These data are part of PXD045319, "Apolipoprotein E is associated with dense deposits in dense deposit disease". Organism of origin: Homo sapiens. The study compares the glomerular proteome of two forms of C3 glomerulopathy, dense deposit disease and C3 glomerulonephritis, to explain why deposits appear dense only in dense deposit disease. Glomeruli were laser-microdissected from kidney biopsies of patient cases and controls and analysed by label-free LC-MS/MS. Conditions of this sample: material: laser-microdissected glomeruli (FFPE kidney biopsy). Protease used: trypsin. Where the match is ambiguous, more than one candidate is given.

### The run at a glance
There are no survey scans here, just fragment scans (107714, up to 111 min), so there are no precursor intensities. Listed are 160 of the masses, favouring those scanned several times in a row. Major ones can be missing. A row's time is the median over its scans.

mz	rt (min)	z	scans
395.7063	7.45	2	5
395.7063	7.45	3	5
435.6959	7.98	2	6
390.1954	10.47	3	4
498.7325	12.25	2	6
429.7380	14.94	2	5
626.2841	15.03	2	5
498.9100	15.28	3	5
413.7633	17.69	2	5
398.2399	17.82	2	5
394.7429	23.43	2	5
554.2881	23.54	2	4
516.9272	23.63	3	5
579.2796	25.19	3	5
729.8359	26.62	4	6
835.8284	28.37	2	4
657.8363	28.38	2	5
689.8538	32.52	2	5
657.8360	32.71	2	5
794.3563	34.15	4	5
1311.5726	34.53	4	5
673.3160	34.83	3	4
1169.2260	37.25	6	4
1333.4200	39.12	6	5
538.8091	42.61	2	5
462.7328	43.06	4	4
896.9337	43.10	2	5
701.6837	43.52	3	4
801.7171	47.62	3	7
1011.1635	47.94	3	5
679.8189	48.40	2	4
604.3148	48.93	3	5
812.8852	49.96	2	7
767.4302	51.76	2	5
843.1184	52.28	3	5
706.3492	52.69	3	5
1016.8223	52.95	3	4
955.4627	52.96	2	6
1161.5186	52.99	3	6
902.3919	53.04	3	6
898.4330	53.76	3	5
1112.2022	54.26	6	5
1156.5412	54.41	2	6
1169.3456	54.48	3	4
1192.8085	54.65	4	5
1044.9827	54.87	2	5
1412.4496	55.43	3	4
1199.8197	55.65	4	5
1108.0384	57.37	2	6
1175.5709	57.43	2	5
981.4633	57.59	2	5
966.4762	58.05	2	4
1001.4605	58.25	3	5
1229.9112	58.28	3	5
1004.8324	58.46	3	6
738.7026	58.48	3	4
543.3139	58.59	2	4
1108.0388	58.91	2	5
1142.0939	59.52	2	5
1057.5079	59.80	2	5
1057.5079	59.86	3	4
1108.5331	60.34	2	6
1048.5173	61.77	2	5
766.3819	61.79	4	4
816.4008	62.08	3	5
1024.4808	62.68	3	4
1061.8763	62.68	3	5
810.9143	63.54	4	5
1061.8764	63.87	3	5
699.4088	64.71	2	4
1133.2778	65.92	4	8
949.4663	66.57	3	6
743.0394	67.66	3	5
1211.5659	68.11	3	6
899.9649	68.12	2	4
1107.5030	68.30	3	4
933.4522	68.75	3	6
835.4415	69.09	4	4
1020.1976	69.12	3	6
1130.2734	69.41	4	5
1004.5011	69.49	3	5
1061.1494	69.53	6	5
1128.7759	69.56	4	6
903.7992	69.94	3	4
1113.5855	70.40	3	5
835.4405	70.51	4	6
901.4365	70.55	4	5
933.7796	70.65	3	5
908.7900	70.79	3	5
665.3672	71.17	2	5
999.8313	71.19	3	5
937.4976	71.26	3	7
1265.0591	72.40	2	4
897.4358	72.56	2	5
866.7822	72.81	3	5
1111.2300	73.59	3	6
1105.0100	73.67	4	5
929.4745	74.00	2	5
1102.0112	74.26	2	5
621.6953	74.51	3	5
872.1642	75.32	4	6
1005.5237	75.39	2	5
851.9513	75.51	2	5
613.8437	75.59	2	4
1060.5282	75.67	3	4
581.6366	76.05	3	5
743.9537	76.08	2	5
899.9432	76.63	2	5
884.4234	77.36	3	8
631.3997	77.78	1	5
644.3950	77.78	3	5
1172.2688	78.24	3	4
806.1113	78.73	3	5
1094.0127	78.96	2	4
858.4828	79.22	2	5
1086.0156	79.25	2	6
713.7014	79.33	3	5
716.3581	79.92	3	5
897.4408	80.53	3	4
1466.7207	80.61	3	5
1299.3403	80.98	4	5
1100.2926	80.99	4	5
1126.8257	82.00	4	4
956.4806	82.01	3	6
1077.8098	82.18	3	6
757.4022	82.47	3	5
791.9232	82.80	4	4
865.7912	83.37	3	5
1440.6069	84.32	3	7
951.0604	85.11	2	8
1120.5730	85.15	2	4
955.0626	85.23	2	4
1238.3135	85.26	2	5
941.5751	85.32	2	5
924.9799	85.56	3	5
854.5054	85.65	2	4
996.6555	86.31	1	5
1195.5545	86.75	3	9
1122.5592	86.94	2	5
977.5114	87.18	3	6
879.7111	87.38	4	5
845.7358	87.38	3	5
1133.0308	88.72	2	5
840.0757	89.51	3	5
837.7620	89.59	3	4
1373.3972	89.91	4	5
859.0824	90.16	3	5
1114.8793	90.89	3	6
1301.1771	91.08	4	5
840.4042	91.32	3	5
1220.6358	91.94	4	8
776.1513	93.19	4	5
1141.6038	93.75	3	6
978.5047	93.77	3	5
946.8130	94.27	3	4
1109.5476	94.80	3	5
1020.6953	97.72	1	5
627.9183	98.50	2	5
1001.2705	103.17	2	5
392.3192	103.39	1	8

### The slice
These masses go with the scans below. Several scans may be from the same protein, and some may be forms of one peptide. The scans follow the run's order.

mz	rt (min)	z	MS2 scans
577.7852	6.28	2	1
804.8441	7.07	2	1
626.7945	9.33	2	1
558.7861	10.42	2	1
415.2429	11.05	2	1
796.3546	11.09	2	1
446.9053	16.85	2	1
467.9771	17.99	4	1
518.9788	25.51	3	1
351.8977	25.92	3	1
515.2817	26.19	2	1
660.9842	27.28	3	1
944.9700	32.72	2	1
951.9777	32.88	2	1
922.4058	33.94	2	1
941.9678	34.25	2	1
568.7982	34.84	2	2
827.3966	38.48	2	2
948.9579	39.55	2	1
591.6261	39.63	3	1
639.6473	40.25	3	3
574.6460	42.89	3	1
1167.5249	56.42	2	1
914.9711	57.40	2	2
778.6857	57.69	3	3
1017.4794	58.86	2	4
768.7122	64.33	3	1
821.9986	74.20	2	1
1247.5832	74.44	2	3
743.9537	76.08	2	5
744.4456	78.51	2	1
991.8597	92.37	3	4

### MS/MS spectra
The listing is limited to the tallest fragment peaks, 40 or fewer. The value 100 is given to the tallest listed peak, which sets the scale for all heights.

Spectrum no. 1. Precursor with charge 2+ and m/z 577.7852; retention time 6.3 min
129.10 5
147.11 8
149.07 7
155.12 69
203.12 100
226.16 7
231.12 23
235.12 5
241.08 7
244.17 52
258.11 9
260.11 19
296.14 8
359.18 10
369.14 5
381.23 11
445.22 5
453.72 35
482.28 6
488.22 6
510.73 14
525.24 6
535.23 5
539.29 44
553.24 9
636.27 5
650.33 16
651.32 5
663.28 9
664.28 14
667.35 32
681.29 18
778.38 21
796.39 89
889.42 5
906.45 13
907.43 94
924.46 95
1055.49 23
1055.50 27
Proposed peptides:
  VMQEQGTHPK	0.99
Protein: Myosin-9 (MYH9, P35579)
What each peak is:
| m/z | ion |
|---|---|
| 129.10 | y1-H2O |
| 147.11 | y1 |
| 203.12 | a2 |
| 226.16 | y2-H2O |
| 231.12 | b2 |
| 235.12 | HP internal |
| 244.17 | y2 |
| 258.11 | QE internal |
| 260.11 | MQ internal |
| 296.14 | GTH internal |
| 359.18 | b3 |
| 381.23 | y3 |
| 453.72 | y8-H2O^2 |
| 482.28 | y4 |
| 488.22 | b4 |
| 539.29 | y5 |
| 650.33 | y6-NH3 |
| 667.35 | y6 |
| 778.38 | y7-H2O |
| 796.39 | y7 |
| 906.45 | y8-H2O |
| 907.43 | y8-NH3 |
| 924.46 | y8 |
| 1055.50 | y9 |

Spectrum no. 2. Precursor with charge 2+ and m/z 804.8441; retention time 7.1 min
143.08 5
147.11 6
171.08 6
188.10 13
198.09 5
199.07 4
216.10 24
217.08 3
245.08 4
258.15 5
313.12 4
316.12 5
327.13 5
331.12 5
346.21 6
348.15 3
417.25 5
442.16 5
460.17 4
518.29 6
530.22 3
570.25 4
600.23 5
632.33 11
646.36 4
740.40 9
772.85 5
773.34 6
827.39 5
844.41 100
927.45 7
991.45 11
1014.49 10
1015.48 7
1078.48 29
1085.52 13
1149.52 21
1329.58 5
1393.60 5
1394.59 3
Proposed peptides:
  NTDQ[Deamidated]ASM[Oxidation]PDNTAAQK	0.99
Protein: Myosin-9 (MYH9, P35579) (or a close relative)
What each peak is:
| m/z | ion |
|---|---|
| 143.08 | AA internal |
| 147.11 | y1 |
| 188.10 | a2 |
| 198.09 | b2-H2O |
| 199.07 | b2-NH3 |
| 216.10 | b2 |
| 217.08 | TD internal |
| 245.08 | DQ[Deamidated] internal |
| 258.15 | y2-NH3 |
| 313.12 | b3-H2O |
| 316.12 | DQ[Deamidated]A internal |
| 327.13 | PDN internal |
| 331.12 | b3 |
| 346.21 | y3 |
| 417.25 | y4 |
| 442.16 | b4-H2O |
| 460.17 | b4 |
| 518.29 | y5 |
| 570.25 | PDNTAA internal |
| 600.23 | b6-H2O |
| 632.33 | y6 |
| 827.39 | y8-NH3 |
| 844.41 | y8 |
| 927.45 | y9-CH4SO |
| 991.45 | y9 |
| 1078.48 | y10 |
| 1085.52 | y11-CH4SO |
| 1149.52 | y11 |
| 1329.58 | y13-CH4SO |
| 1393.60 | y13 |

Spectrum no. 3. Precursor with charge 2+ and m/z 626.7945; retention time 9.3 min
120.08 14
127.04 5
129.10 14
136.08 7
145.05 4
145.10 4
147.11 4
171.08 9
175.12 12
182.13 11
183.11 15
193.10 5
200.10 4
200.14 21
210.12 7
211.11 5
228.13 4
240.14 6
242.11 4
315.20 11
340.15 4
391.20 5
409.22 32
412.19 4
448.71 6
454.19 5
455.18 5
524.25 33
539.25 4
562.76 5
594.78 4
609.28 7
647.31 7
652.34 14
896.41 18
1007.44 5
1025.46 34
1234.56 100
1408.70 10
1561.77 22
Proposed peptides:
  QVEDEKN[Deamidated]SFR	0.99
Protein: Myosin-9 (MYH9, P35579)
What each peak is:
| m/z | ion |
|---|---|
| 120.08 | F immonium |
| 175.12 | y1 |
| 200.14 | a2 |
| 210.12 | b2-H2O |
| 211.11 | b2-NH3 |
| 228.13 | b2 |
| 340.15 | b3-NH3 |
| 391.20 | y6^2 |
| 409.22 | y3 |
| 448.71 | y7^2 |
| 454.19 | b4-H2O |
| 455.18 | b4-NH3 |
| 524.25 | y4 |
| 562.76 | y9^2 |
| 652.34 | y5 |
| 896.41 | y7 |
| 1007.44 | y8-H2O |
| 1025.46 | y8 |

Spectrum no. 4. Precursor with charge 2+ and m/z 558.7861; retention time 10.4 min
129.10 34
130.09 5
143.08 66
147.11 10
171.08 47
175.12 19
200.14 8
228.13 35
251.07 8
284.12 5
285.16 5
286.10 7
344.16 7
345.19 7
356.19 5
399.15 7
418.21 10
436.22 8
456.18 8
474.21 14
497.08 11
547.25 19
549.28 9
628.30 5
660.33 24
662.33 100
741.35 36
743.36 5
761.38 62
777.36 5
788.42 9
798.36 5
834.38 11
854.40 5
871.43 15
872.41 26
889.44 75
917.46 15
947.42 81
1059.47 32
Proposed peptides:
  AK[Formyl]QTLENER	0.85
  anything else	0.15
Protein: Myosin-9 (MYH9, P35579)
What each peak is:
| m/z | ion |
|---|---|
| 175.12 | y1 |
| 200.14 | a2 |
| 228.13 | b2 |
| 356.19 | b3 |
| 418.21 | y3 |
| 436.22 | y7-H2O^2 |
| 547.25 | y4 |
| 660.33 | y5 |
| 761.38 | y6 |
| 871.43 | y7-H2O |
| 872.41 | y7-NH3 |
| 889.44 | y7 |

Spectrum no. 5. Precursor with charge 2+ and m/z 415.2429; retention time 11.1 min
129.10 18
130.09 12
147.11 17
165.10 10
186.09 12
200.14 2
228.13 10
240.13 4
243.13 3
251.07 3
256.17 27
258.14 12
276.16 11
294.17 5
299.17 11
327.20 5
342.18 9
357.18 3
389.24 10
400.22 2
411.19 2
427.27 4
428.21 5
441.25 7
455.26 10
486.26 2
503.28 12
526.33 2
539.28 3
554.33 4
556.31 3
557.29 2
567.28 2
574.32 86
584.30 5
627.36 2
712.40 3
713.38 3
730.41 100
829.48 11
Proposed peptides:
  VK[Formyl]ANLEK	0.90
Protein: Myosin-9 (MYH9, P35579)
What each peak is:
| m/z | ion |
|---|---|
| 129.10 | y1-H2O |
| 130.09 | y1-NH3 |
| 147.11 | y1 |
| 186.09 | AN internal |
| 200.14 | K[Formyl]A-CO internal |
| 228.13 | K[Formyl]A internal |
| 243.13 | LE internal |
| 256.17 | b2 |
| 258.14 | y2-H2O |
| 276.16 | y2 |
| 299.17 | ANL internal |
| 327.20 | b3 |
| 342.18 | K[Formyl]AN internal |
| 357.18 | NLE internal |
| 389.24 | y3 |
| 441.25 | b4 |
| 455.26 | K[Formyl]ANL internal |
| 486.26 | y4-NH3 |
| 503.28 | y4 |
| 526.33 | a5 |
| 554.33 | b5 |
| 556.31 | y5-H2O |
| 557.29 | y5-NH3 |
| 574.32 | y5 |
| 712.40 | y6-H2O |
| 713.38 | y6-NH3 |
| 730.41 | y6 |
| 829.48 | parent |

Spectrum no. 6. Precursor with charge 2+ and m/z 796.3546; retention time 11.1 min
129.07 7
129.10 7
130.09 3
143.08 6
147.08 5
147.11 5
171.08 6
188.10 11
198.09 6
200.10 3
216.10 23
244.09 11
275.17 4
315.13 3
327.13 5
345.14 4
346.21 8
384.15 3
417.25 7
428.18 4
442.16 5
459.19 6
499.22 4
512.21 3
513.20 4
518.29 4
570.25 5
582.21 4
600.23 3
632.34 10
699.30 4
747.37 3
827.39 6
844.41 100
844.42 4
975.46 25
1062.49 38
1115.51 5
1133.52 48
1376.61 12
Compared with scan 2, this peptide measures about 16.98 Da lighter. The peaks in common include scan 2's b2, y1, y3, y4, y5, y6 and y8. Shifted by that mass: scan 2's y13 to 1376.61.
Proposed peptides:
  NTDQASMPDNTAAQK	0.99
Protein: Myosin-9 (MYH9, P35579) (or a close relative)
What each peak is:
| m/z | ion |
|---|---|
| 129.10 | y1-H2O |
| 130.09 | y1-NH3 |
| 143.08 | AA internal |
| 147.11 | y1 |
| 188.10 | a2 |
| 198.09 | b2-H2O |
| 200.10 | QA internal |
| 216.10 | b2 |
| 244.09 | DQ internal |
| 275.17 | y2 |
| 315.13 | DQA internal |
| 327.13 | PDN internal |
| 345.14 | TDQ internal |
| 346.21 | y3 |
| 417.25 | y4 |
| 428.18 | PDNT internal |
| 442.16 | b4-NH3 |
| 459.19 | b4 |
| 499.22 | PDNTA internal |
| 512.21 | b5-H2O |
| 513.20 | b5-NH3 |
| 518.29 | y5 |
| 570.25 | PDNTAA internal |
| 600.23 | b6-NH3 |
| 632.34 | y6 |
| 747.37 | y7 |
| 827.39 | y8-NH3 |
| 844.41 | y8 |
| 975.46 | y9 |
| 1062.49 | y10 |
| 1115.51 | y11-H2O |
| 1133.52 | y11 |
| 1376.61 | y13 |

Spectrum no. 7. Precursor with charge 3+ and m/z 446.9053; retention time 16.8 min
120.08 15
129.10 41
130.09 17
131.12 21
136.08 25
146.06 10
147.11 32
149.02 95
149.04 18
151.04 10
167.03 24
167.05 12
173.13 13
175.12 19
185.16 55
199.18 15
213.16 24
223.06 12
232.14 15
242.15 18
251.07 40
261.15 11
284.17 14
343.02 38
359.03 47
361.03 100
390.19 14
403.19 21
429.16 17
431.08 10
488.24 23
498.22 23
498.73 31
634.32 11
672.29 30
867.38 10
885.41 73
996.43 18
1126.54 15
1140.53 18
Proposed peptides:
  VLLQGK[Formyl]GDSEHK	0.40
  anything else	0.60
Protein: Myosin-9 (MYH9, P35579), if the peptide is right
What each peak is:
| m/z | ion |
|---|---|
| 129.10 | y1-H2O |
| 130.09 | y1-NH3 |
| 147.11 | y1 |
| 185.16 | a2 |
| 213.16 | b2 |
| 284.17 | y2 |
| 498.22 | y9-H2O^2 |
| 498.73 | y9-NH3^2 |
| 672.29 | y6 |
| 867.38 | y8-H2O |
| 885.41 | y8 |
| 996.43 | y9-NH3 |
| 1126.54 | y10 |

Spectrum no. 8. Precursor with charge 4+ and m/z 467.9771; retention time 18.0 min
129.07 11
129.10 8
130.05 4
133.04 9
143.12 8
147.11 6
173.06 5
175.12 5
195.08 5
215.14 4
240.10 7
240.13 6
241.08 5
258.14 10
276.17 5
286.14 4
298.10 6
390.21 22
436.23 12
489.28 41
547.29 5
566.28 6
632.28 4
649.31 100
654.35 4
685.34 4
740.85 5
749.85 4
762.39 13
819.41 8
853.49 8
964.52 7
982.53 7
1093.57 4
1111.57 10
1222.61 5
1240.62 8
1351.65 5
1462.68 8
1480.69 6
Proposed peptides:
  EQLEEEEEAK[Methyl]HNLEK	0.60
  EQLEEEEEAKHNLE[Methyl]K	0.10
  anything else	0.30
Protein: Myosin-9 (MYH9, P35579), if the peptide is right
What each peak is (top candidate):
| m/z | ion |
|---|---|
| 129.10 | y1-H2O |
| 147.11 | y1 |
| 241.08 | b2-NH3 |
| 258.14 | y2-H2O |
| 547.29 | y9-H2O^2 |
| 685.34 | y11^2 |
| 740.85 | y12-H2O^2 |
| 749.85 | y12^2 |
| 853.49 | y7 |
| 964.52 | y8-H2O |
| 982.53 | y8 |
| 1093.57 | y9-H2O |
| 1111.57 | y9 |
| 1222.61 | y10-H2O |
| 1240.62 | y10 |
| 1351.65 | y11-H2O |
| 1480.69 | y12-H2O |

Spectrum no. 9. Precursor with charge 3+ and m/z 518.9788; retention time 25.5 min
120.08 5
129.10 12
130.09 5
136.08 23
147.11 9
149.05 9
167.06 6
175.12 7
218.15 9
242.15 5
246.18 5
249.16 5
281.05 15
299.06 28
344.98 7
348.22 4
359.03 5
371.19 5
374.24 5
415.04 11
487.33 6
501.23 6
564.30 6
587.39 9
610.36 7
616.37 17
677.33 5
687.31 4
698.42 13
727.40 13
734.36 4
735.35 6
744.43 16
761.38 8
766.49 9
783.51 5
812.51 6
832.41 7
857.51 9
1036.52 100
Proposed peptides:
  KK[Methyl]VEAQLQELQVK	0.60
  KKVE[Methyl]AQLQELQVK	0.15
  K[Methyl]KVEAQLQELQVK	0.10
Protein: Myosin-9 (MYH9, P35579)
What each peak is (top candidate):
| m/z | ion |
|---|---|
| 129.10 | y1-H2O |
| 130.09 | y1-NH3 |
| 147.11 | y1 |
| 246.18 | y2 |
| 371.19 | LQE internal |
| 374.24 | y3 |
| 487.33 | y4 |
| 616.37 | y5 |
| 698.42 | b6 |
| 727.40 | y6-NH3 |
| 744.43 | y6 |
| 857.51 | y7 |

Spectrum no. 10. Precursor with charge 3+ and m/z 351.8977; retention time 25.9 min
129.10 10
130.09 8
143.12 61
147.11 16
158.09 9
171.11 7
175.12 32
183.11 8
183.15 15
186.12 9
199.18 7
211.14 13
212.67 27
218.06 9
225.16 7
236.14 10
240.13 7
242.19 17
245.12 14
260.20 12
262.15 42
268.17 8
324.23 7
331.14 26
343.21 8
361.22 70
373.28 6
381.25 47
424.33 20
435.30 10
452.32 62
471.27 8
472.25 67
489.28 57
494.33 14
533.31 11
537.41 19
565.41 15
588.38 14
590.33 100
Proposed peptides:
  VK[Methyl]PLLQVSR	0.85
  anything else	0.15
Protein: Myosin-9 (MYH9, P35579)
What each peak is:
| m/z | ion |
|---|---|
| 158.09 | y1-NH3 |
| 175.12 | y1 |
| 183.15 | PL-CO internal |
| 211.14 | PL internal |
| 225.16 | b2-NH3 |
| 236.14 | y4-H2O^2 |
| 242.19 | b2 |
| 245.12 | y2-NH3 |
| 262.15 | y2 |
| 324.23 | PLL internal |
| 343.21 | y3-H2O |
| 361.22 | y3 |
| 424.33 | a4 |
| 435.30 | b4-NH3 |
| 452.32 | b4 |
| 471.27 | y4-H2O |
| 472.25 | y4-NH3 |
| 489.28 | y4 |
| 537.41 | a5 |
| 565.41 | b5 |

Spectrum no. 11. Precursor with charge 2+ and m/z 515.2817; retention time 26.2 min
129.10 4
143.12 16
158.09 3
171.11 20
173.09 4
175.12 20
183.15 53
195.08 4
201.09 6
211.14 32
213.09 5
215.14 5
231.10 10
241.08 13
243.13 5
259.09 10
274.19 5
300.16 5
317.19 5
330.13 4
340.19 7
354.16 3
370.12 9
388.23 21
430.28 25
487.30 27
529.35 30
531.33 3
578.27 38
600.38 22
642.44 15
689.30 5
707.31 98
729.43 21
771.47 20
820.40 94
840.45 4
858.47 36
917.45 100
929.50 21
Proposed peptides:
  EEELVK[Formyl]VR	0.90
Protein: Myosin-9 (MYH9, P35579)
What each peak is:
| m/z | ion |
|---|---|
| 158.09 | y1-NH3 |
| 175.12 | y1 |
| 231.10 | a2 |
| 241.08 | b2-H2O |
| 259.09 | b2 |
| 274.19 | y2 |
| 370.12 | b3-H2O |
| 430.28 | y3 |
| 529.35 | y4 |
| 642.44 | y5 |
| 771.47 | y6 |

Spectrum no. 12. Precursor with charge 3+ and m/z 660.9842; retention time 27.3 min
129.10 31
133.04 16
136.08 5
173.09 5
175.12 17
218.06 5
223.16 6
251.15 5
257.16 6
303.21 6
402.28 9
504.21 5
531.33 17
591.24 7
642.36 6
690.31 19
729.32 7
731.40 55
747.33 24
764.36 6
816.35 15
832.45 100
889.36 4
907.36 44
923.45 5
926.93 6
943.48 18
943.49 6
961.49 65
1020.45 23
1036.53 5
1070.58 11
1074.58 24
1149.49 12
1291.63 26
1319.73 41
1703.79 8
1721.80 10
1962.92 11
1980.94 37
Proposed peptides:
  KMEDSVGC[Carbamidomethyl]LETAEEVKR	0.99
Protein: Myosin-9 (MYH9, P35579)
What each peak is:
| m/z | ion |
|---|---|
| 133.04 | C(cam) immonium |
| 173.09 | TA internal |
| 175.12 | y1 |
| 218.06 | GC[Carbamidomethyl] internal |
| 257.16 | y4-H2O^2 |
| 303.21 | y2 |
| 402.28 | y3 |
| 504.21 | b4 |
| 531.33 | y4 |
| 591.24 | b5 |
| 642.36 | y5-H2O |
| 690.31 | b6 |
| 729.32 | b7-H2O |
| 731.40 | y6 |
| 747.33 | b7 |
| 832.45 | y7 |
| 889.36 | b8-H2O |
| 907.36 | b8 |
| 926.93 | y16^2 |
| 943.48 | y8-H2O |
| 961.49 | y8 |
| 1020.45 | b9 |
| 1074.58 | y9 |
| 1149.49 | b10 |
| 1291.63 | y11 |
| 1703.79 | y15-H2O |
| 1721.80 | y15 |
| 1980.94 | parent |

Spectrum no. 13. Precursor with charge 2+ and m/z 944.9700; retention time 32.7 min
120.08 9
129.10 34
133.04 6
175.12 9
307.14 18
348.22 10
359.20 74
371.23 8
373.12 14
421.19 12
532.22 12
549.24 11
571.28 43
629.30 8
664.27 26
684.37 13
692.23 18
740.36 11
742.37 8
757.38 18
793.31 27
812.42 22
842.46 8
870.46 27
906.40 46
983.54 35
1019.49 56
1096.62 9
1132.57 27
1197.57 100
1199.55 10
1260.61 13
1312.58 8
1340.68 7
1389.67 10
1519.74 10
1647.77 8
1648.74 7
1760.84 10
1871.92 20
Proposed peptides:
  KLEEEQIILEDQNC[Carbamidomethyl]K	0.99
Protein: Myosin-9 (MYH9, P35579)
What each peak is:
| m/z | ion |
|---|---|
| 129.10 | y1-H2O |
| 133.04 | C(cam) immonium |
| 307.14 | y2 |
| 371.23 | b3 |
| 421.19 | y3 |
| 532.22 | y4-NH3 |
| 549.24 | y4 |
| 664.27 | y5 |
| 757.38 | b6 |
| 793.31 | y6 |
| 842.46 | a7 |
| 870.46 | b7 |
| 906.40 | y7 |
| 983.54 | b8 |
| 1019.49 | y8 |
| 1096.62 | b9 |
| 1132.57 | y9 |
| 1260.61 | y10 |
| 1340.68 | b11 |
| 1389.67 | y11 |
| 1647.77 | y13 |
| 1760.84 | y14 |
Likely co-fragmented peptide: FDGPC[Carbamidomethyl]DPC[Carbamidomethyl]QGALPDPSR, charge 2, m/z 944.90; its peaks: y1 175.12, y3 359.20, y5 571.28, y6 684.37, b6 692.23, y8 812.42, y11 1197.57

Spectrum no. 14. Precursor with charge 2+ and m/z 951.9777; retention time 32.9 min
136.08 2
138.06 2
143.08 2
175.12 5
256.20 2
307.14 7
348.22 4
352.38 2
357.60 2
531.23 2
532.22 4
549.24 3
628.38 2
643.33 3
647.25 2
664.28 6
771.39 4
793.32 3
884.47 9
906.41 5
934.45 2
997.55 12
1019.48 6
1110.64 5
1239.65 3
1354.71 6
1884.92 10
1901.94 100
Compared with scan 13, this peptide measures about 14.02 Da heavier. Shared peaks include scan 13's y2, y4, y5, y6, y7 and y8. Moved by the same mass: that scan's b6 to 771.39, b7 to 884.47, b8 to 997.55, b9 to 1110.64, b11 to 1354.71.
Proposed peptides:
  K[Methyl]LEEEQIILEDQNC[Carbamidomethyl]K	0.85
  anything else	0.15
Protein: Myosin-9 (MYH9, P35579)
What each peak is:
| m/z | ion |
|---|---|
| 256.20 | b2 |
| 307.14 | y2 |
| 531.23 | y4-H2O |
| 532.22 | y4-NH3 |
| 549.24 | y4 |
| 643.33 | b5 |
| 647.25 | y5-NH3 |
| 664.28 | y5 |
| 771.39 | b6 |
| 793.32 | y6 |
| 884.47 | b7 |
| 906.41 | y7 |
| 997.55 | b8 |
| 1019.48 | y8 |
| 1110.64 | b9 |
| 1354.71 | b11 |

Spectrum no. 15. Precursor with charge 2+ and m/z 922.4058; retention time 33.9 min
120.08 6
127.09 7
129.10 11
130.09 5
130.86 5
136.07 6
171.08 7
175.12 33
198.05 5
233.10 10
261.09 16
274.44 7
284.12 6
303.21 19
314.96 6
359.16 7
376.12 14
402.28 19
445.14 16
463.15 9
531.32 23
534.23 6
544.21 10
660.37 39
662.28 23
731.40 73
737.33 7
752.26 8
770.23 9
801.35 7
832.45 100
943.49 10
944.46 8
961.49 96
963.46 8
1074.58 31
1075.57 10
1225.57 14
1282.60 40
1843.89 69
Relative to scan 12, this peptide measures about 137.13 Da lighter. Shared peaks include scan 12's y1, y2, y3, y4, y6, y7, y8 and y9. Shifted by that mass: that scan's b8 to 770.23 (b7 here).
Proposed peptides:
  MEDSVGC[Trioxidation]LETAEEVKR	0.90
Protein: Myosin-9 (MYH9, P35579)
What each peak is:
| m/z | ion |
|---|---|
| 175.12 | y1 |
| 233.10 | a2 |
| 261.09 | b2 |
| 303.21 | y2 |
| 376.12 | b3 |
| 402.28 | y3 |
| 445.14 | b4-H2O |
| 463.15 | b4 |
| 531.32 | y4 |
| 544.21 | b5-H2O |
| 660.37 | y5 |
| 731.40 | y6 |
| 770.23 | b7 |
| 832.45 | y7 |
| 943.49 | y8-H2O |
| 944.46 | y8-NH3 |
| 961.49 | y8 |
| 1074.58 | y9 |
| 1225.57 | y10 |
| 1282.60 | y11 |

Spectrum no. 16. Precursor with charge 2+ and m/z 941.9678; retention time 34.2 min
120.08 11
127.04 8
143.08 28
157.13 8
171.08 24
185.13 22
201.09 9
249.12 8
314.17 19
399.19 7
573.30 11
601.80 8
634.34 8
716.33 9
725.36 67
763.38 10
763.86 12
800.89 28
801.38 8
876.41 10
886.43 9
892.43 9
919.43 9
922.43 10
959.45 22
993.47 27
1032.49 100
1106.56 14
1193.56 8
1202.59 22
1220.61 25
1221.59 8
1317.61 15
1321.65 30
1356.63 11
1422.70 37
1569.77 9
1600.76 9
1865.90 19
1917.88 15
Proposed peptides:
  IAEFTTNLTEEEEK[Methyl]SK	0.50
  IAEFTTNLTEEE[Methyl]EKSK	0.15
  IAEFTTNLTEEEE[Methyl]KSK	0.15
  IAEFTTNLTEEEEKSK[Methyl]	0.05
Protein: Myosin-9 (MYH9, P35579)
What each peak is (top candidate):
| m/z | ion |
|---|---|
| 120.08 | F immonium |
| 157.13 | a2 |
| 185.13 | b2 |
| 314.17 | b3 |
| 601.80 | y10-H2O^2 |
| 634.34 | y5 |
| 763.38 | y6 |
| 876.41 | y15-H2O^2 |
| 892.43 | y7 |
| 993.47 | y8 |
| 1106.56 | y9 |
| 1202.59 | y10-H2O |
| 1220.61 | y10 |
| 1321.65 | y11 |
| 1422.70 | y12 |
| 1569.77 | y13 |

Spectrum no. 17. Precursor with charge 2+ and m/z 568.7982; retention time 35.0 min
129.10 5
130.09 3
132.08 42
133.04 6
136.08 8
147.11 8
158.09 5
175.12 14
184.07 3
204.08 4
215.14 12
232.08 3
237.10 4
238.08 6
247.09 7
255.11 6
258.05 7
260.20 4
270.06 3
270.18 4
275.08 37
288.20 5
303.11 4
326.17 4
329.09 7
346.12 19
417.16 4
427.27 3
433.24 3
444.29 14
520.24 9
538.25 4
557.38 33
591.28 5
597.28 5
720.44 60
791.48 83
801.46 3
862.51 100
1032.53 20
Proposed peptides:
  NC[Carbamidomethyl]AAYLK[Formyl]LR	0.90
Protein: Myosin-9 (MYH9, P35579) (or a close relative)
What each peak is:
| m/z | ion |
|---|---|
| 133.04 | C(cam) immonium |
| 136.08 | Y immonium |
| 158.09 | y1-NH3 |
| 175.12 | y1 |
| 204.08 | C[Carbamidomethyl]A-CO internal |
| 232.08 | C[Carbamidomethyl]A internal |
| 247.09 | a2 |
| 258.05 | b2-NH3 |
| 270.18 | LK[Formyl] internal |
| 275.08 | b2 |
| 288.20 | y2 |
| 303.11 | C[Carbamidomethyl]AA internal |
| 329.09 | b3-NH3 |
| 346.12 | b3 |
| 417.16 | b4 |
| 427.27 | y3-NH3 |
| 433.24 | YLK[Formyl] internal |
| 444.29 | y3 |
| 557.38 | y4 |
| 720.44 | y5 |
| 791.48 | y6 |
| 862.51 | y7 |

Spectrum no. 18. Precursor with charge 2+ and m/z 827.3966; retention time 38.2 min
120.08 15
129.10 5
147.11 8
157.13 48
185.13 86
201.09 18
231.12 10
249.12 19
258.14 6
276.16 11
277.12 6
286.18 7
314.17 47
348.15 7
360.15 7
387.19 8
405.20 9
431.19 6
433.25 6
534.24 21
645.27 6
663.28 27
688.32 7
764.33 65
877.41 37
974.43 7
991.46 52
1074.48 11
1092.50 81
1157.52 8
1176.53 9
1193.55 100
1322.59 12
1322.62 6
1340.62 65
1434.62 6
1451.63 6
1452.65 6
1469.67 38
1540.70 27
Proposed peptides:
  IAEFTTNLTEEEEK	0.99
Protein: Myosin-9 (MYH9, P35579)
What each peak is:
| m/z | ion |
|---|---|
| 120.08 | F immonium |
| 129.10 | y1-H2O |
| 147.11 | y1 |
| 157.13 | a2 |
| 185.13 | b2 |
| 201.09 | AE internal |
| 249.12 | FT internal |
| 258.14 | y2-H2O |
| 276.16 | y2 |
| 277.12 | EF internal |
| 286.18 | a3 |
| 314.17 | b3 |
| 348.15 | AEF internal |
| 387.19 | y3-H2O |
| 405.20 | y3 |
| 534.24 | y4 |
| 645.27 | y5-H2O |
| 663.28 | y5 |
| 764.33 | y6 |
| 877.41 | y7 |
| 974.43 | y8-NH3 |
| 991.46 | y8 |
| 1092.50 | y9 |
| 1176.53 | y10-NH3 |
| 1193.55 | y10 |
| 1322.62 | y11-H2O |
| 1340.62 | y11 |
| 1469.67 | y12 |
| 1540.70 | y13 |

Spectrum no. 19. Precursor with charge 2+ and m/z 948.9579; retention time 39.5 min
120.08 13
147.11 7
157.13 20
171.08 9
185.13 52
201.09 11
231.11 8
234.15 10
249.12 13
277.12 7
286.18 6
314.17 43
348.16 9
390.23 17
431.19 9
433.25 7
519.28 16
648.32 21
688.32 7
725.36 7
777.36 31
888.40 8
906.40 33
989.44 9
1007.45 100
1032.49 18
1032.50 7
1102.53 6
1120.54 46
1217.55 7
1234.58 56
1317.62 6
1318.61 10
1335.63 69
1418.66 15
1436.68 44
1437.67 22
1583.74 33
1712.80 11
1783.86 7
Compared with scan 18, the neutral mass is about 243.12 Da heavier. The peaks in common include that scan's b2, b3 and y1. Shifted by that mass: scan 18's y2 to 519.28 (y4 here), y3 to 648.32 (y5 here), y5 to 906.40 (y7 here), y6 to 1007.45 (y8 here), y8 to 1234.58 (y10 here).
Proposed peptides:
  IAEFTTNLTEEEEK[Formyl]SK	0.90
Protein: Myosin-9 (MYH9, P35579)
What each peak is:
| m/z | ion |
|---|---|
| 120.08 | F immonium |
| 147.11 | y1 |
| 157.13 | a2 |
| 185.13 | b2 |
| 201.09 | AE internal |
| 231.11 | FT-H2O internal |
| 234.15 | y2 |
| 249.12 | FT internal |
| 277.12 | EF internal |
| 286.18 | a3 |
| 314.17 | b3 |
| 348.16 | AEF internal |
| 390.23 | y3 |
| 519.28 | y4 |
| 648.32 | y5 |
| 888.40 | y7-H2O |
| 906.40 | y7 |
| 989.44 | y8-H2O |
| 1007.45 | y8 |
| 1102.53 | b10-H2O |
| 1120.54 | b10 |
| 1217.55 | y10-NH3 |
| 1234.58 | y10 |
| 1317.62 | y11-H2O |
| 1318.61 | y11-NH3 |
| 1335.63 | y11 |
| 1418.66 | y12-H2O |
| 1436.68 | y12 |
| 1583.74 | y13 |
| 1712.80 | y14 |

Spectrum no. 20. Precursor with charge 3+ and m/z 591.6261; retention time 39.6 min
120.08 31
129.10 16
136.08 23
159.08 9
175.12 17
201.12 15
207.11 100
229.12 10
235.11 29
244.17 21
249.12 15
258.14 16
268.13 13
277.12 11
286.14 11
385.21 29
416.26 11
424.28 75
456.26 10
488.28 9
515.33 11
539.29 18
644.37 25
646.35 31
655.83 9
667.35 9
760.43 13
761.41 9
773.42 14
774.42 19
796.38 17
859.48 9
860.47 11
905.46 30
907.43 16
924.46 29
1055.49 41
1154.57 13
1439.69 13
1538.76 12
Relative to scan 1, the neutral mass is about 618.30 Da heavier. Recurring here: that scan's y2, y5, y6, y8 and y9.
Proposed peptides:
  SFVEK[Formyl]VMQEQGTHPK	0.90
Protein: Myosin-9 (MYH9, P35579)
What each peak is:
| m/z | ion |
|---|---|
| 120.08 | F immonium |
| 129.10 | y1-H2O |
| 159.08 | GT internal |
| 201.12 | VE-CO internal |
| 207.11 | a2 |
| 229.12 | VE internal |
| 235.11 | b2 |
| 244.17 | y2 |
| 258.14 | EK[Formyl]-CO internal |
| 268.13 | EK[Formyl]-H2O internal |
| 286.14 | EK[Formyl] internal |
| 385.21 | VEK[Formyl] internal |
| 539.29 | y5 |
| 655.83 | y11^2 |
| 667.35 | y6 |
| 907.43 | y8-NH3 |
| 924.46 | y8 |
| 1055.49 | y9 |
| 1154.57 | y10 |
| 1439.69 | y12 |
| 1538.76 | y13 |

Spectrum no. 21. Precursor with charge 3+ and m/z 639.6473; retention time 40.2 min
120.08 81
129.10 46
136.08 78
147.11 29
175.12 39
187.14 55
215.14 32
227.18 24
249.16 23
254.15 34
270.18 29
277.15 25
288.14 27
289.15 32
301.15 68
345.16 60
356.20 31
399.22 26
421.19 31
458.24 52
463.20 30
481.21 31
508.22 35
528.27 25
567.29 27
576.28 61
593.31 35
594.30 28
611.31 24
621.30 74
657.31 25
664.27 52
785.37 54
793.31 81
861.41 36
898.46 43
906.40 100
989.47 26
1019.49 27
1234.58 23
Relative to scan 13, the neutral mass is about 27.99 Da heavier. Shared peaks include that scan's y3, y5, y6, y7 and y8. Shifted by that mass: scan 13's b3 to 399.22, b6 to 785.37, b7 to 898.46.
Proposed peptides:
  K[Formyl]LEEEQIILEDQNC[Carbamidomethyl]K	0.85
  anything else	0.15
Protein: Myosin-9 (MYH9, P35579)
What each peak is:
| m/z | ion |
|---|---|
| 129.10 | a1 |
| 147.11 | y1 |
| 270.18 | b2 |
| 399.22 | b3 |
| 421.19 | y3 |
| 528.27 | b4 |
| 657.31 | b5 |
| 664.27 | y5 |
| 785.37 | b6 |
| 793.31 | y6 |
| 898.46 | b7 |
| 906.40 | y7 |
| 1019.49 | y8 |

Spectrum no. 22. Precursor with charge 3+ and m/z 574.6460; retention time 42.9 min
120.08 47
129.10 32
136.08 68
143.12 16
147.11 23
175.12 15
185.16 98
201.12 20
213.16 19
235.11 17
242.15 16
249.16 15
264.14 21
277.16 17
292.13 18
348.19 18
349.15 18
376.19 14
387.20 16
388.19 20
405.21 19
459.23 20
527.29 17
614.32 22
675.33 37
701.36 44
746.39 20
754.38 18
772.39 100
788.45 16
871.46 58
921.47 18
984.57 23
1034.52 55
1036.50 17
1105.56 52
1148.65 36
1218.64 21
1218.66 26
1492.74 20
Proposed peptides:
  VIQYLAYVASSHK[Formyl]SK	0.85
  anything else	0.15
Protein: Myosin-9 (MYH9, P35579)
What each peak is:
| m/z | ion |
|---|---|
| 129.10 | y1-H2O |
| 136.08 | Y immonium |
| 147.11 | y1 |
| 185.16 | a2 |
| 213.16 | b2 |
| 235.11 | AY internal |
| 242.15 | IQ internal |
| 264.14 | QY-CO internal |
| 292.13 | QY internal |
| 348.19 | YLA internal |
| 405.21 | IQY internal |
| 527.29 | y4 |
| 614.32 | y5 |
| 701.36 | y6 |
| 746.39 | y13-H2O^2 |
| 754.38 | y7-H2O |
| 772.39 | y7 |
| 871.46 | y8 |
| 1034.52 | y9 |
| 1105.56 | y10 |
| 1218.64 | y11 |
| 1492.74 | y13-NH3 |

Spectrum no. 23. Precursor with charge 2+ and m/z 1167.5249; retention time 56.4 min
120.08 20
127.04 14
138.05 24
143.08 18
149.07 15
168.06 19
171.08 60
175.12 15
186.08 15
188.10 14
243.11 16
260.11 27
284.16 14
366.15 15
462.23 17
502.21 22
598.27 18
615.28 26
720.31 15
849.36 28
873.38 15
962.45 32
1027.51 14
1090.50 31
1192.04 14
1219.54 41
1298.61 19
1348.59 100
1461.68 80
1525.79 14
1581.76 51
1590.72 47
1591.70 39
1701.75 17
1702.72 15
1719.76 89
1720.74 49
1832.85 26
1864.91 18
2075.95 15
Proposed peptides:
  MQQNIQ[Deamidated]ELEEQLEEEESAR	0.90
Protein: Myosin-9 (MYH9, P35579)
What each peak is:
| m/z | ion |
|---|---|
| 175.12 | y1 |
| 243.11 | QN internal |
| 260.11 | b2 |
| 462.23 | y4 |
| 502.21 | b4 |
| 598.27 | b5-NH3 |
| 615.28 | b5 |
| 720.31 | y6 |
| 849.36 | y7 |
| 873.38 | b7 |
| 962.45 | y8 |
| 1090.50 | y9 |
| 1219.54 | y10 |
| 1348.59 | y11 |
| 1461.68 | y12 |
| 1590.72 | y13 |
| 1701.75 | y14-H2O |
| 1702.72 | y14-NH3 |
| 1719.76 | y14 |
| 1832.85 | y15 |

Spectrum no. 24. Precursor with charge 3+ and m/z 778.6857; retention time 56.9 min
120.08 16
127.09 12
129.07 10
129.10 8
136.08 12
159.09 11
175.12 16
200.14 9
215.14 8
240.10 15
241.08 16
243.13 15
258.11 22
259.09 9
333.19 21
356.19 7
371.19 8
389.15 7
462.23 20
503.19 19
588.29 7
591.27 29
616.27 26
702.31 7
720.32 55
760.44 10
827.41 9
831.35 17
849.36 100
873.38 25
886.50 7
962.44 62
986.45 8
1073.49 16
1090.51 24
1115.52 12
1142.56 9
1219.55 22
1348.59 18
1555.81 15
Same neutral mass as scan 23, in a different charge state. A modification may sit on another residue here, which would move the fragments between the two sites. Recurring here: that scan's y1, y4, y6, y7, y8, y9, y10 and y11.
Proposed peptides:
  MQ[Deamidated]QNIQELEEQLEEEESAR	0.60
  MQQ[Deamidated]NIQELEEQLEEEESAR	0.30
Protein: Myosin-9 (MYH9, P35579)
What each peak is (top candidate):
| m/z | ion |
|---|---|
| 175.12 | y1 |
| 215.14 | EL-CO internal |
| 241.08 | EE-H2O internal |
| 243.13 | EL internal |
| 258.11 | Q[Deamidated]Q internal |
| 259.09 | EE internal |
| 333.19 | y3 |
| 356.19 | QNI internal |
| 371.19 | IQE internal |
| 389.15 | b3 |
| 462.23 | y4 |
| 503.19 | b4 |
| 591.27 | y5 |
| 616.27 | b5 |
| 702.31 | y6-H2O |
| 720.32 | y6 |
| 831.35 | y7-H2O |
| 849.36 | y7 |
| 873.38 | b7 |
| 962.44 | y8 |
| 986.45 | b8 |
| 1090.51 | y9 |
| 1219.55 | y10 |
| 1348.59 | y11 |

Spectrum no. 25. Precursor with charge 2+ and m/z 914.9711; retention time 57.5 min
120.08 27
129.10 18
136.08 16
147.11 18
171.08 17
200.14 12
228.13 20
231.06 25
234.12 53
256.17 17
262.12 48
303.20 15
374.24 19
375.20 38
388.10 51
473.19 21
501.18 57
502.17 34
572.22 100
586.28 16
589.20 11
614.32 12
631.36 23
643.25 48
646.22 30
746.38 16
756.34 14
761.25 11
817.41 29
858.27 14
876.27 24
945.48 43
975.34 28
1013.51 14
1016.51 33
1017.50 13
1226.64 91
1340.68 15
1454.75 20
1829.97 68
Proposed peptides:
  NFINNPLAQADWAAK[Formyl]K	0.90
Protein: Myosin-9 (MYH9, P35579)
What each peak is:
| m/z | ion |
|---|---|
| 120.08 | F immonium |
| 129.10 | y1-H2O |
| 147.11 | y1 |
| 200.14 | IN-CO internal |
| 228.13 | IN internal |
| 234.12 | a2 |
| 262.12 | b2 |
| 303.20 | y2 |
| 374.24 | y3 |
| 375.20 | b3 |
| 614.32 | y5-NH3 |
| 631.36 | y5 |
| 746.38 | y6 |
| 817.41 | y7 |
| 945.48 | y8 |
| 1016.51 | y9 |
| 1226.64 | y11 |
| 1340.68 | y12 |
| 1454.75 | y13 |

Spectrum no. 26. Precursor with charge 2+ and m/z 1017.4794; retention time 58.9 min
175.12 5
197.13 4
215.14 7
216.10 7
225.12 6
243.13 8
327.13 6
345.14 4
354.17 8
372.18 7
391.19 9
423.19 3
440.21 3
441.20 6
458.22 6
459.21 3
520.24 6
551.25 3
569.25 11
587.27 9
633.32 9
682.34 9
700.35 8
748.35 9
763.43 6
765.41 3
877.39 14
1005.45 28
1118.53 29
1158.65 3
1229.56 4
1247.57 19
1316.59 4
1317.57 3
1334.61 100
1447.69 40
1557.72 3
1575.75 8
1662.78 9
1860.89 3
Proposed peptides:
  ELESQISELQEDLESER	0.99
Protein: Myosin-9 (MYH9, P35579)
What each peak is:
| m/z | ion |
|---|---|
| 175.12 | y1 |
| 215.14 | a2 |
| 216.10 | SQ internal |
| 225.12 | b2-H2O |
| 243.13 | b2 |
| 327.13 | ESQ-H2O internal |
| 345.14 | ESQ internal |
| 354.17 | b3-H2O |
| 372.18 | b3 |
| 391.19 | y3 |
| 441.20 | b4-H2O |
| 458.22 | LESQ internal |
| 459.21 | b4 |
| 520.24 | y4 |
| 569.25 | b5-H2O |
| 587.27 | b5 |
| 633.32 | y5 |
| 682.34 | b6-H2O |
| 700.35 | b6 |
| 748.35 | y6 |
| 877.39 | y7 |
| 1005.45 | y8 |
| 1118.53 | y9 |
| 1229.56 | y10-H2O |
| 1247.57 | y10 |
| 1316.59 | y11-H2O |
| 1317.57 | y11-NH3 |
| 1334.61 | y11 |
| 1447.69 | y12 |
| 1575.75 | y13 |
| 1662.78 | y14 |

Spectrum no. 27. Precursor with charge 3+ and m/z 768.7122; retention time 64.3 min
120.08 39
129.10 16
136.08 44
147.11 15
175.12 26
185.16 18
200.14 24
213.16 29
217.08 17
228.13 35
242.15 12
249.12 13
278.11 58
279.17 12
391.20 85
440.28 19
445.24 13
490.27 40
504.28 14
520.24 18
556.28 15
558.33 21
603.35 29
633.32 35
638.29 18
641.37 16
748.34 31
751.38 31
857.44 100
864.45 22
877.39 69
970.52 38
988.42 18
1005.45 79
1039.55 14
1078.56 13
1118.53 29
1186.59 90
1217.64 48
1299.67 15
Relative to scan 26, the neutral mass is about 270.17 Da heavier. Recurring here: that scan's y1, y3, y4, y5, y6, y7, y8 and y9. Shifted by that mass: that scan's b5 to 857.44 (b7 here), b6 to 970.52 (b8 here).
Proposed peptides:
  IRELESQ[Deamidated]ISELQEDLESER	0.98
Protein: Myosin-9 (MYH9, P35579)
What each peak is:
| m/z | ion |
|---|---|
| 175.12 | y1 |
| 217.08 | ES internal |
| 242.15 | LQ internal |
| 391.20 | y3 |
| 520.24 | y4 |
| 633.32 | y5 |
| 641.37 | b5 |
| 748.34 | y6 |
| 857.44 | b7 |
| 877.39 | y7 |
| 970.52 | b8 |
| 988.42 | y8-NH3 |
| 1005.45 | y8 |
| 1039.55 | b9-H2O |
| 1118.53 | y9 |
| 1186.59 | b10 |
| 1299.67 | b11 |

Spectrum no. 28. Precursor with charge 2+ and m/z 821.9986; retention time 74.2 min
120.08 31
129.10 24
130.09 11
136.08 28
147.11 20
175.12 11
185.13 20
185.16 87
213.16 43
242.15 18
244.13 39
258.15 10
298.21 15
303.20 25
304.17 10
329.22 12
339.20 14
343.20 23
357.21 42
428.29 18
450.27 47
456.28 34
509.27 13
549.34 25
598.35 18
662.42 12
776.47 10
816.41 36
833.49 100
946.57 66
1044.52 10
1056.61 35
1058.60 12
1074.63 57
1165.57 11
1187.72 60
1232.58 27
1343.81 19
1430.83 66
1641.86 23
Proposed peptides:
  VISGVLQLGNIVFK[Formyl]K	0.90
Protein: Myosin-9 (MYH9, P35579)
What each peak is:
| m/z | ion |
|---|---|
| 120.08 | F immonium |
| 129.10 | y1-H2O |
| 130.09 | y1-NH3 |
| 147.11 | y1 |
| 185.16 | a2 |
| 213.16 | b2 |
| 242.15 | LQ internal |
| 244.13 | SGV internal |
| 258.15 | ISG internal |
| 303.20 | y2 |
| 304.17 | FK[Formyl] internal |
| 329.22 | a4 |
| 339.20 | b4-H2O |
| 357.21 | b4 |
| 428.29 | a5 |
| 450.27 | y3 |
| 456.28 | b5 |
| 549.34 | y4 |
| 662.42 | y5 |
| 776.47 | y6 |
| 833.49 | y7 |
| 946.57 | y8 |
| 1074.63 | y9 |
| 1187.72 | y10 |
| 1343.81 | y12 |
| 1430.83 | y13 |

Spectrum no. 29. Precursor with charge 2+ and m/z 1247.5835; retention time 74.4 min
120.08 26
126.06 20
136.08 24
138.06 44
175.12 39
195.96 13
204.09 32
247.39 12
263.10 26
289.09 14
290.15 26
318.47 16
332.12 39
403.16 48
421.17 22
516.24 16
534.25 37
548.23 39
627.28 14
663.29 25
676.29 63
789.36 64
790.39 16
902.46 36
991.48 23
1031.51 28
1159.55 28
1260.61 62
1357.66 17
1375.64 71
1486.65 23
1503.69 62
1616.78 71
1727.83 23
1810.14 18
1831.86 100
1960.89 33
Proposed peptides:
  DFSALESQLQDTQELLQEEN[Deamidated]R	0.99
Protein: Myosin-9 (MYH9, P35579)
What each peak is:
| m/z | ion |
|---|---|
| 120.08 | F immonium |
| 175.12 | y1 |
| 263.10 | b2 |
| 290.15 | y2 |
| 332.12 | b3-H2O |
| 403.16 | b4-H2O |
| 421.17 | b4 |
| 516.24 | b5-H2O |
| 534.25 | b5 |
| 548.23 | y4 |
| 676.29 | y5 |
| 902.46 | y7 |
| 991.48 | b9 |
| 1031.51 | y8 |
| 1159.55 | y9 |
| 1260.61 | y10 |
| 1375.64 | y11 |
| 1486.65 | y12-NH3 |
| 1503.69 | y12 |
| 1616.78 | y13 |
| 1727.83 | y14-NH3 |
| 1831.86 | y15 |
| 1960.89 | y16 |

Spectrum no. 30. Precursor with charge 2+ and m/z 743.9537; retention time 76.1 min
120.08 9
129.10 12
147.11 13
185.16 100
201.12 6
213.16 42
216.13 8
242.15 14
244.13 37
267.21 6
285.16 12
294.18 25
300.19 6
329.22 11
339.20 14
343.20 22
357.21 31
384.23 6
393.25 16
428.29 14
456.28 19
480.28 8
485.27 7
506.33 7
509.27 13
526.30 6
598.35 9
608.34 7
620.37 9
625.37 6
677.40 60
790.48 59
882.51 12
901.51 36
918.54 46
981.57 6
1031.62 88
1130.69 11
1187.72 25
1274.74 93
Compared with scan 28, the neutral mass is about 156.09 Da lighter. The peaks in common include that scan's b2, b4, b5 and y1. Shifted by that mass: that scan's y3 to 294.18 (y2 here), y4 to 393.25 (y3 here), y5 to 506.33 (y4 here), y6 to 620.37 (y5 here), y7 to 677.40 (y6 here).
Proposed peptides:
  VISGVLQLGNIVFK	0.99
Protein: Myosin-9 (MYH9, P35579)
What each peak is:
| m/z | ion |
|---|---|
| 120.08 | F immonium |
| 129.10 | y1-H2O |
| 147.11 | y1 |
| 185.16 | a2 |
| 201.12 | IS internal |
| 213.16 | b2 |
| 242.15 | LQ internal |
| 244.13 | SGV internal |
| 285.16 | LGN internal |
| 294.18 | y2 |
| 300.19 | b3 |
| 329.22 | a4 |
| 339.20 | b4-H2O |
| 357.21 | b4 |
| 384.23 | GNIV internal |
| 393.25 | y3 |
| 428.29 | a5 |
| 456.28 | b5 |
| 506.33 | y4 |
| 620.37 | y5 |
| 677.40 | y6 |
| 790.48 | y7 |
| 901.51 | y8-NH3 |
| 918.54 | y8 |
| 981.57 | b10 |
| 1031.62 | y9 |
| 1130.69 | y10 |
| 1187.72 | y11 |
| 1274.74 | y12 |

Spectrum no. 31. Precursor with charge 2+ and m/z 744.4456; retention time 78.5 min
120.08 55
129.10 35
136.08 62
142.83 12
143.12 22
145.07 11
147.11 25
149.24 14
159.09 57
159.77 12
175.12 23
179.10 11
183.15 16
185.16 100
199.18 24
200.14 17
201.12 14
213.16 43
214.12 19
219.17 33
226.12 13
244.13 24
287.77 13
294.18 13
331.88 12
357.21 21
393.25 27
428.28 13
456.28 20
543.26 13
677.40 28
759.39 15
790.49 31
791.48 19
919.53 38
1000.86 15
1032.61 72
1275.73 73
Compared with scan 30, the neutral mass is about 0.98 Da heavier. The peaks in common include scan 30's b2, b4, b5, y1, y2, y3, y6 and y7. Shifted by that mass: scan 30's y8 to 919.53, y9 to 1032.61, y12 to 1275.73.
Proposed peptides:
  VISGVLQ[Deamidated]LGNIVFK	0.95
Protein: Myosin-9 (MYH9, P35579)
What each peak is:
| m/z | ion |
|---|---|
| 120.08 | F immonium |
| 129.10 | y1-H2O |
| 147.11 | y1 |
| 185.16 | a2 |
| 201.12 | IS internal |
| 213.16 | b2 |
| 226.12 | SGV-H2O internal |
| 244.13 | SGV internal |
| 294.18 | y2 |
| 357.21 | b4 |
| 393.25 | y3 |
| 456.28 | b5 |
| 677.40 | y6 |
| 790.49 | y7 |
| 919.53 | y8 |
| 1032.61 | y9 |
| 1275.73 | y12 |

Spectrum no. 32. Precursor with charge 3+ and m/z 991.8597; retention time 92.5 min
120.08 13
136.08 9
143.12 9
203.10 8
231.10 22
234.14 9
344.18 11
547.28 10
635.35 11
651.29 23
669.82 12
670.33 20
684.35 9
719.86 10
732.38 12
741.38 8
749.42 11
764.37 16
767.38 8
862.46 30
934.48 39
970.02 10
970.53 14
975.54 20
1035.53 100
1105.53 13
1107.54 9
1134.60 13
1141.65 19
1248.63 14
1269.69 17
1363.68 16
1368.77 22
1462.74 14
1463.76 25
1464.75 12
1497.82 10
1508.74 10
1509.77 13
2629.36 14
Proposed peptides:
  TELADK[Acetyl]VTKLQVELDNVTGLLSQSDSK	0.50
  TELADKVTK[Acetyl]LQVELDNVTGLLSQSDSK	0.40
Protein: Myosin-9 (MYH9, P35579)
What each peak is (top candidate):
| m/z | ion |
|---|---|
| 143.12 | K(ac) immonium |
| 203.10 | a2 |
| 231.10 | b2 |
| 234.14 | y2 |
| 344.18 | b3 |
| 635.35 | b11^2 |
| 651.29 | y6 |
| 749.42 | b13^2 |
| 764.37 | y7 |
| 934.48 | y9 |
| 970.02 | b17^2 |
| 1035.53 | y10 |
| 1134.60 | y11 |
| 1141.65 | b10 |
| 1248.63 | y12 |
| 1269.69 | b11 |
| 1363.68 | y13 |
| 1368.77 | b12 |
| 1497.82 | b13 |

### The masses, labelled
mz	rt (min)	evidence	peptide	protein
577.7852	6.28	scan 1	VMQEQGTHPK	MYH9
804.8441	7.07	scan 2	NTDQ[Deamidated]ASM[Oxidation]PDNTAAQK	MYH9 (or a close relative)
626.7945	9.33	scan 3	QVEDEKN[Deamidated]SFR	MYH9
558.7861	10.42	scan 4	AK[Formyl]QTLENER	MYH9
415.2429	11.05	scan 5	VK[Formyl]ANLEK	MYH9
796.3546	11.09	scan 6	NTDQASMPDNTAAQK	MYH9 (or a close relative)
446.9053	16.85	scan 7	VLLQGK[Formyl]GDSEHK (only a guess)	MYH9, if the peptide is right
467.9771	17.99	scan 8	EQLEEEEEAK[Methyl]HNLEK (uncertain)	MYH9, if the peptide is right
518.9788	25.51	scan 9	KK[Methyl]VEAQLQELQVK (site uncertain)	MYH9
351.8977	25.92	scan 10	VK[Methyl]PLLQVSR	MYH9
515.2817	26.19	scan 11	EEELVK[Formyl]VR	MYH9
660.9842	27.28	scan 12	KMEDSVGC[Carbamidomethyl]LETAEEVKR	MYH9
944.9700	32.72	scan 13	KLEEEQIILEDQNC[Carbamidomethyl]K	MYH9
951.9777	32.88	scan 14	K[Methyl]LEEEQIILEDQNC[Carbamidomethyl]K	MYH9
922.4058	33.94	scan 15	MEDSVGC[Trioxidation]LETAEEVKR	MYH9
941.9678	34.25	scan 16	IAEFTTNLTEEEEK[Methyl]SK (site uncertain)	MYH9
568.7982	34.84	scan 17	NC[Carbamidomethyl]AAYLK[Formyl]LR	MYH9 (or a close relative)
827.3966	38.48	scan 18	IAEFTTNLTEEEEK	MYH9
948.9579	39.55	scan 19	IAEFTTNLTEEEEK[Formyl]SK	MYH9
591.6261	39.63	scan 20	SFVEK[Formyl]VMQEQGTHPK	MYH9
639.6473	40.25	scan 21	K[Formyl]LEEEQIILEDQNC[Carbamidomethyl]K	MYH9
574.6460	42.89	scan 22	VIQYLAYVASSHK[Formyl]SK	MYH9
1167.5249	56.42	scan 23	MQQNIQ[Deamidated]ELEEQLEEEESAR	MYH9
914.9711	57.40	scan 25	NFINNPLAQADWAAK[Formyl]K	MYH9
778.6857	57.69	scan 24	MQ[Deamidated]QNIQELEEQLEEEESAR (site uncertain)	MYH9
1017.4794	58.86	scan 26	ELESQISELQEDLESER	MYH9
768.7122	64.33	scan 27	IRELESQ[Deamidated]ISELQEDLESER	MYH9
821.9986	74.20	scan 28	VISGVLQLGNIVFK[Formyl]K	MYH9
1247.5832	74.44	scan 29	DFSALESQLQDTQELLQEEN[Deamidated]R	MYH9
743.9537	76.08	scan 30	VISGVLQLGNIVFK	MYH9
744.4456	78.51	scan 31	VISGVLQ[Deamidated]LGNIVFK	MYH9
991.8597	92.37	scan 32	TELADK[Acetyl]VTKLQVELDNVTGLLSQSDSK (site uncertain)	MYH9

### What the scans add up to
- Scans 1, 2, 3, 4, 5, 6, 9, 10, 11, 12, 13, 14, 15, 16, 17, 18, 19, 20, 21, 22, 23, 24, 25, 26, 27, 28, 29, 30, 31 and 32: 24 peptides of Myosin-9 (MYH9, P35579). These scans cover residues 15-30, 187-201, 342-356, 359-373, 541-555, 815-823, 834-842, 851-858, 941-959, 975-989, 1001-1016, 1106-1124, 1211-1226, 1248-1260, 1269-1295, 1302-1322, 1333-1342 and 1372-1388 of its 1960 residues. 2 of the peptides could also come from a close relative. Scans 7 and 8 may belong here too.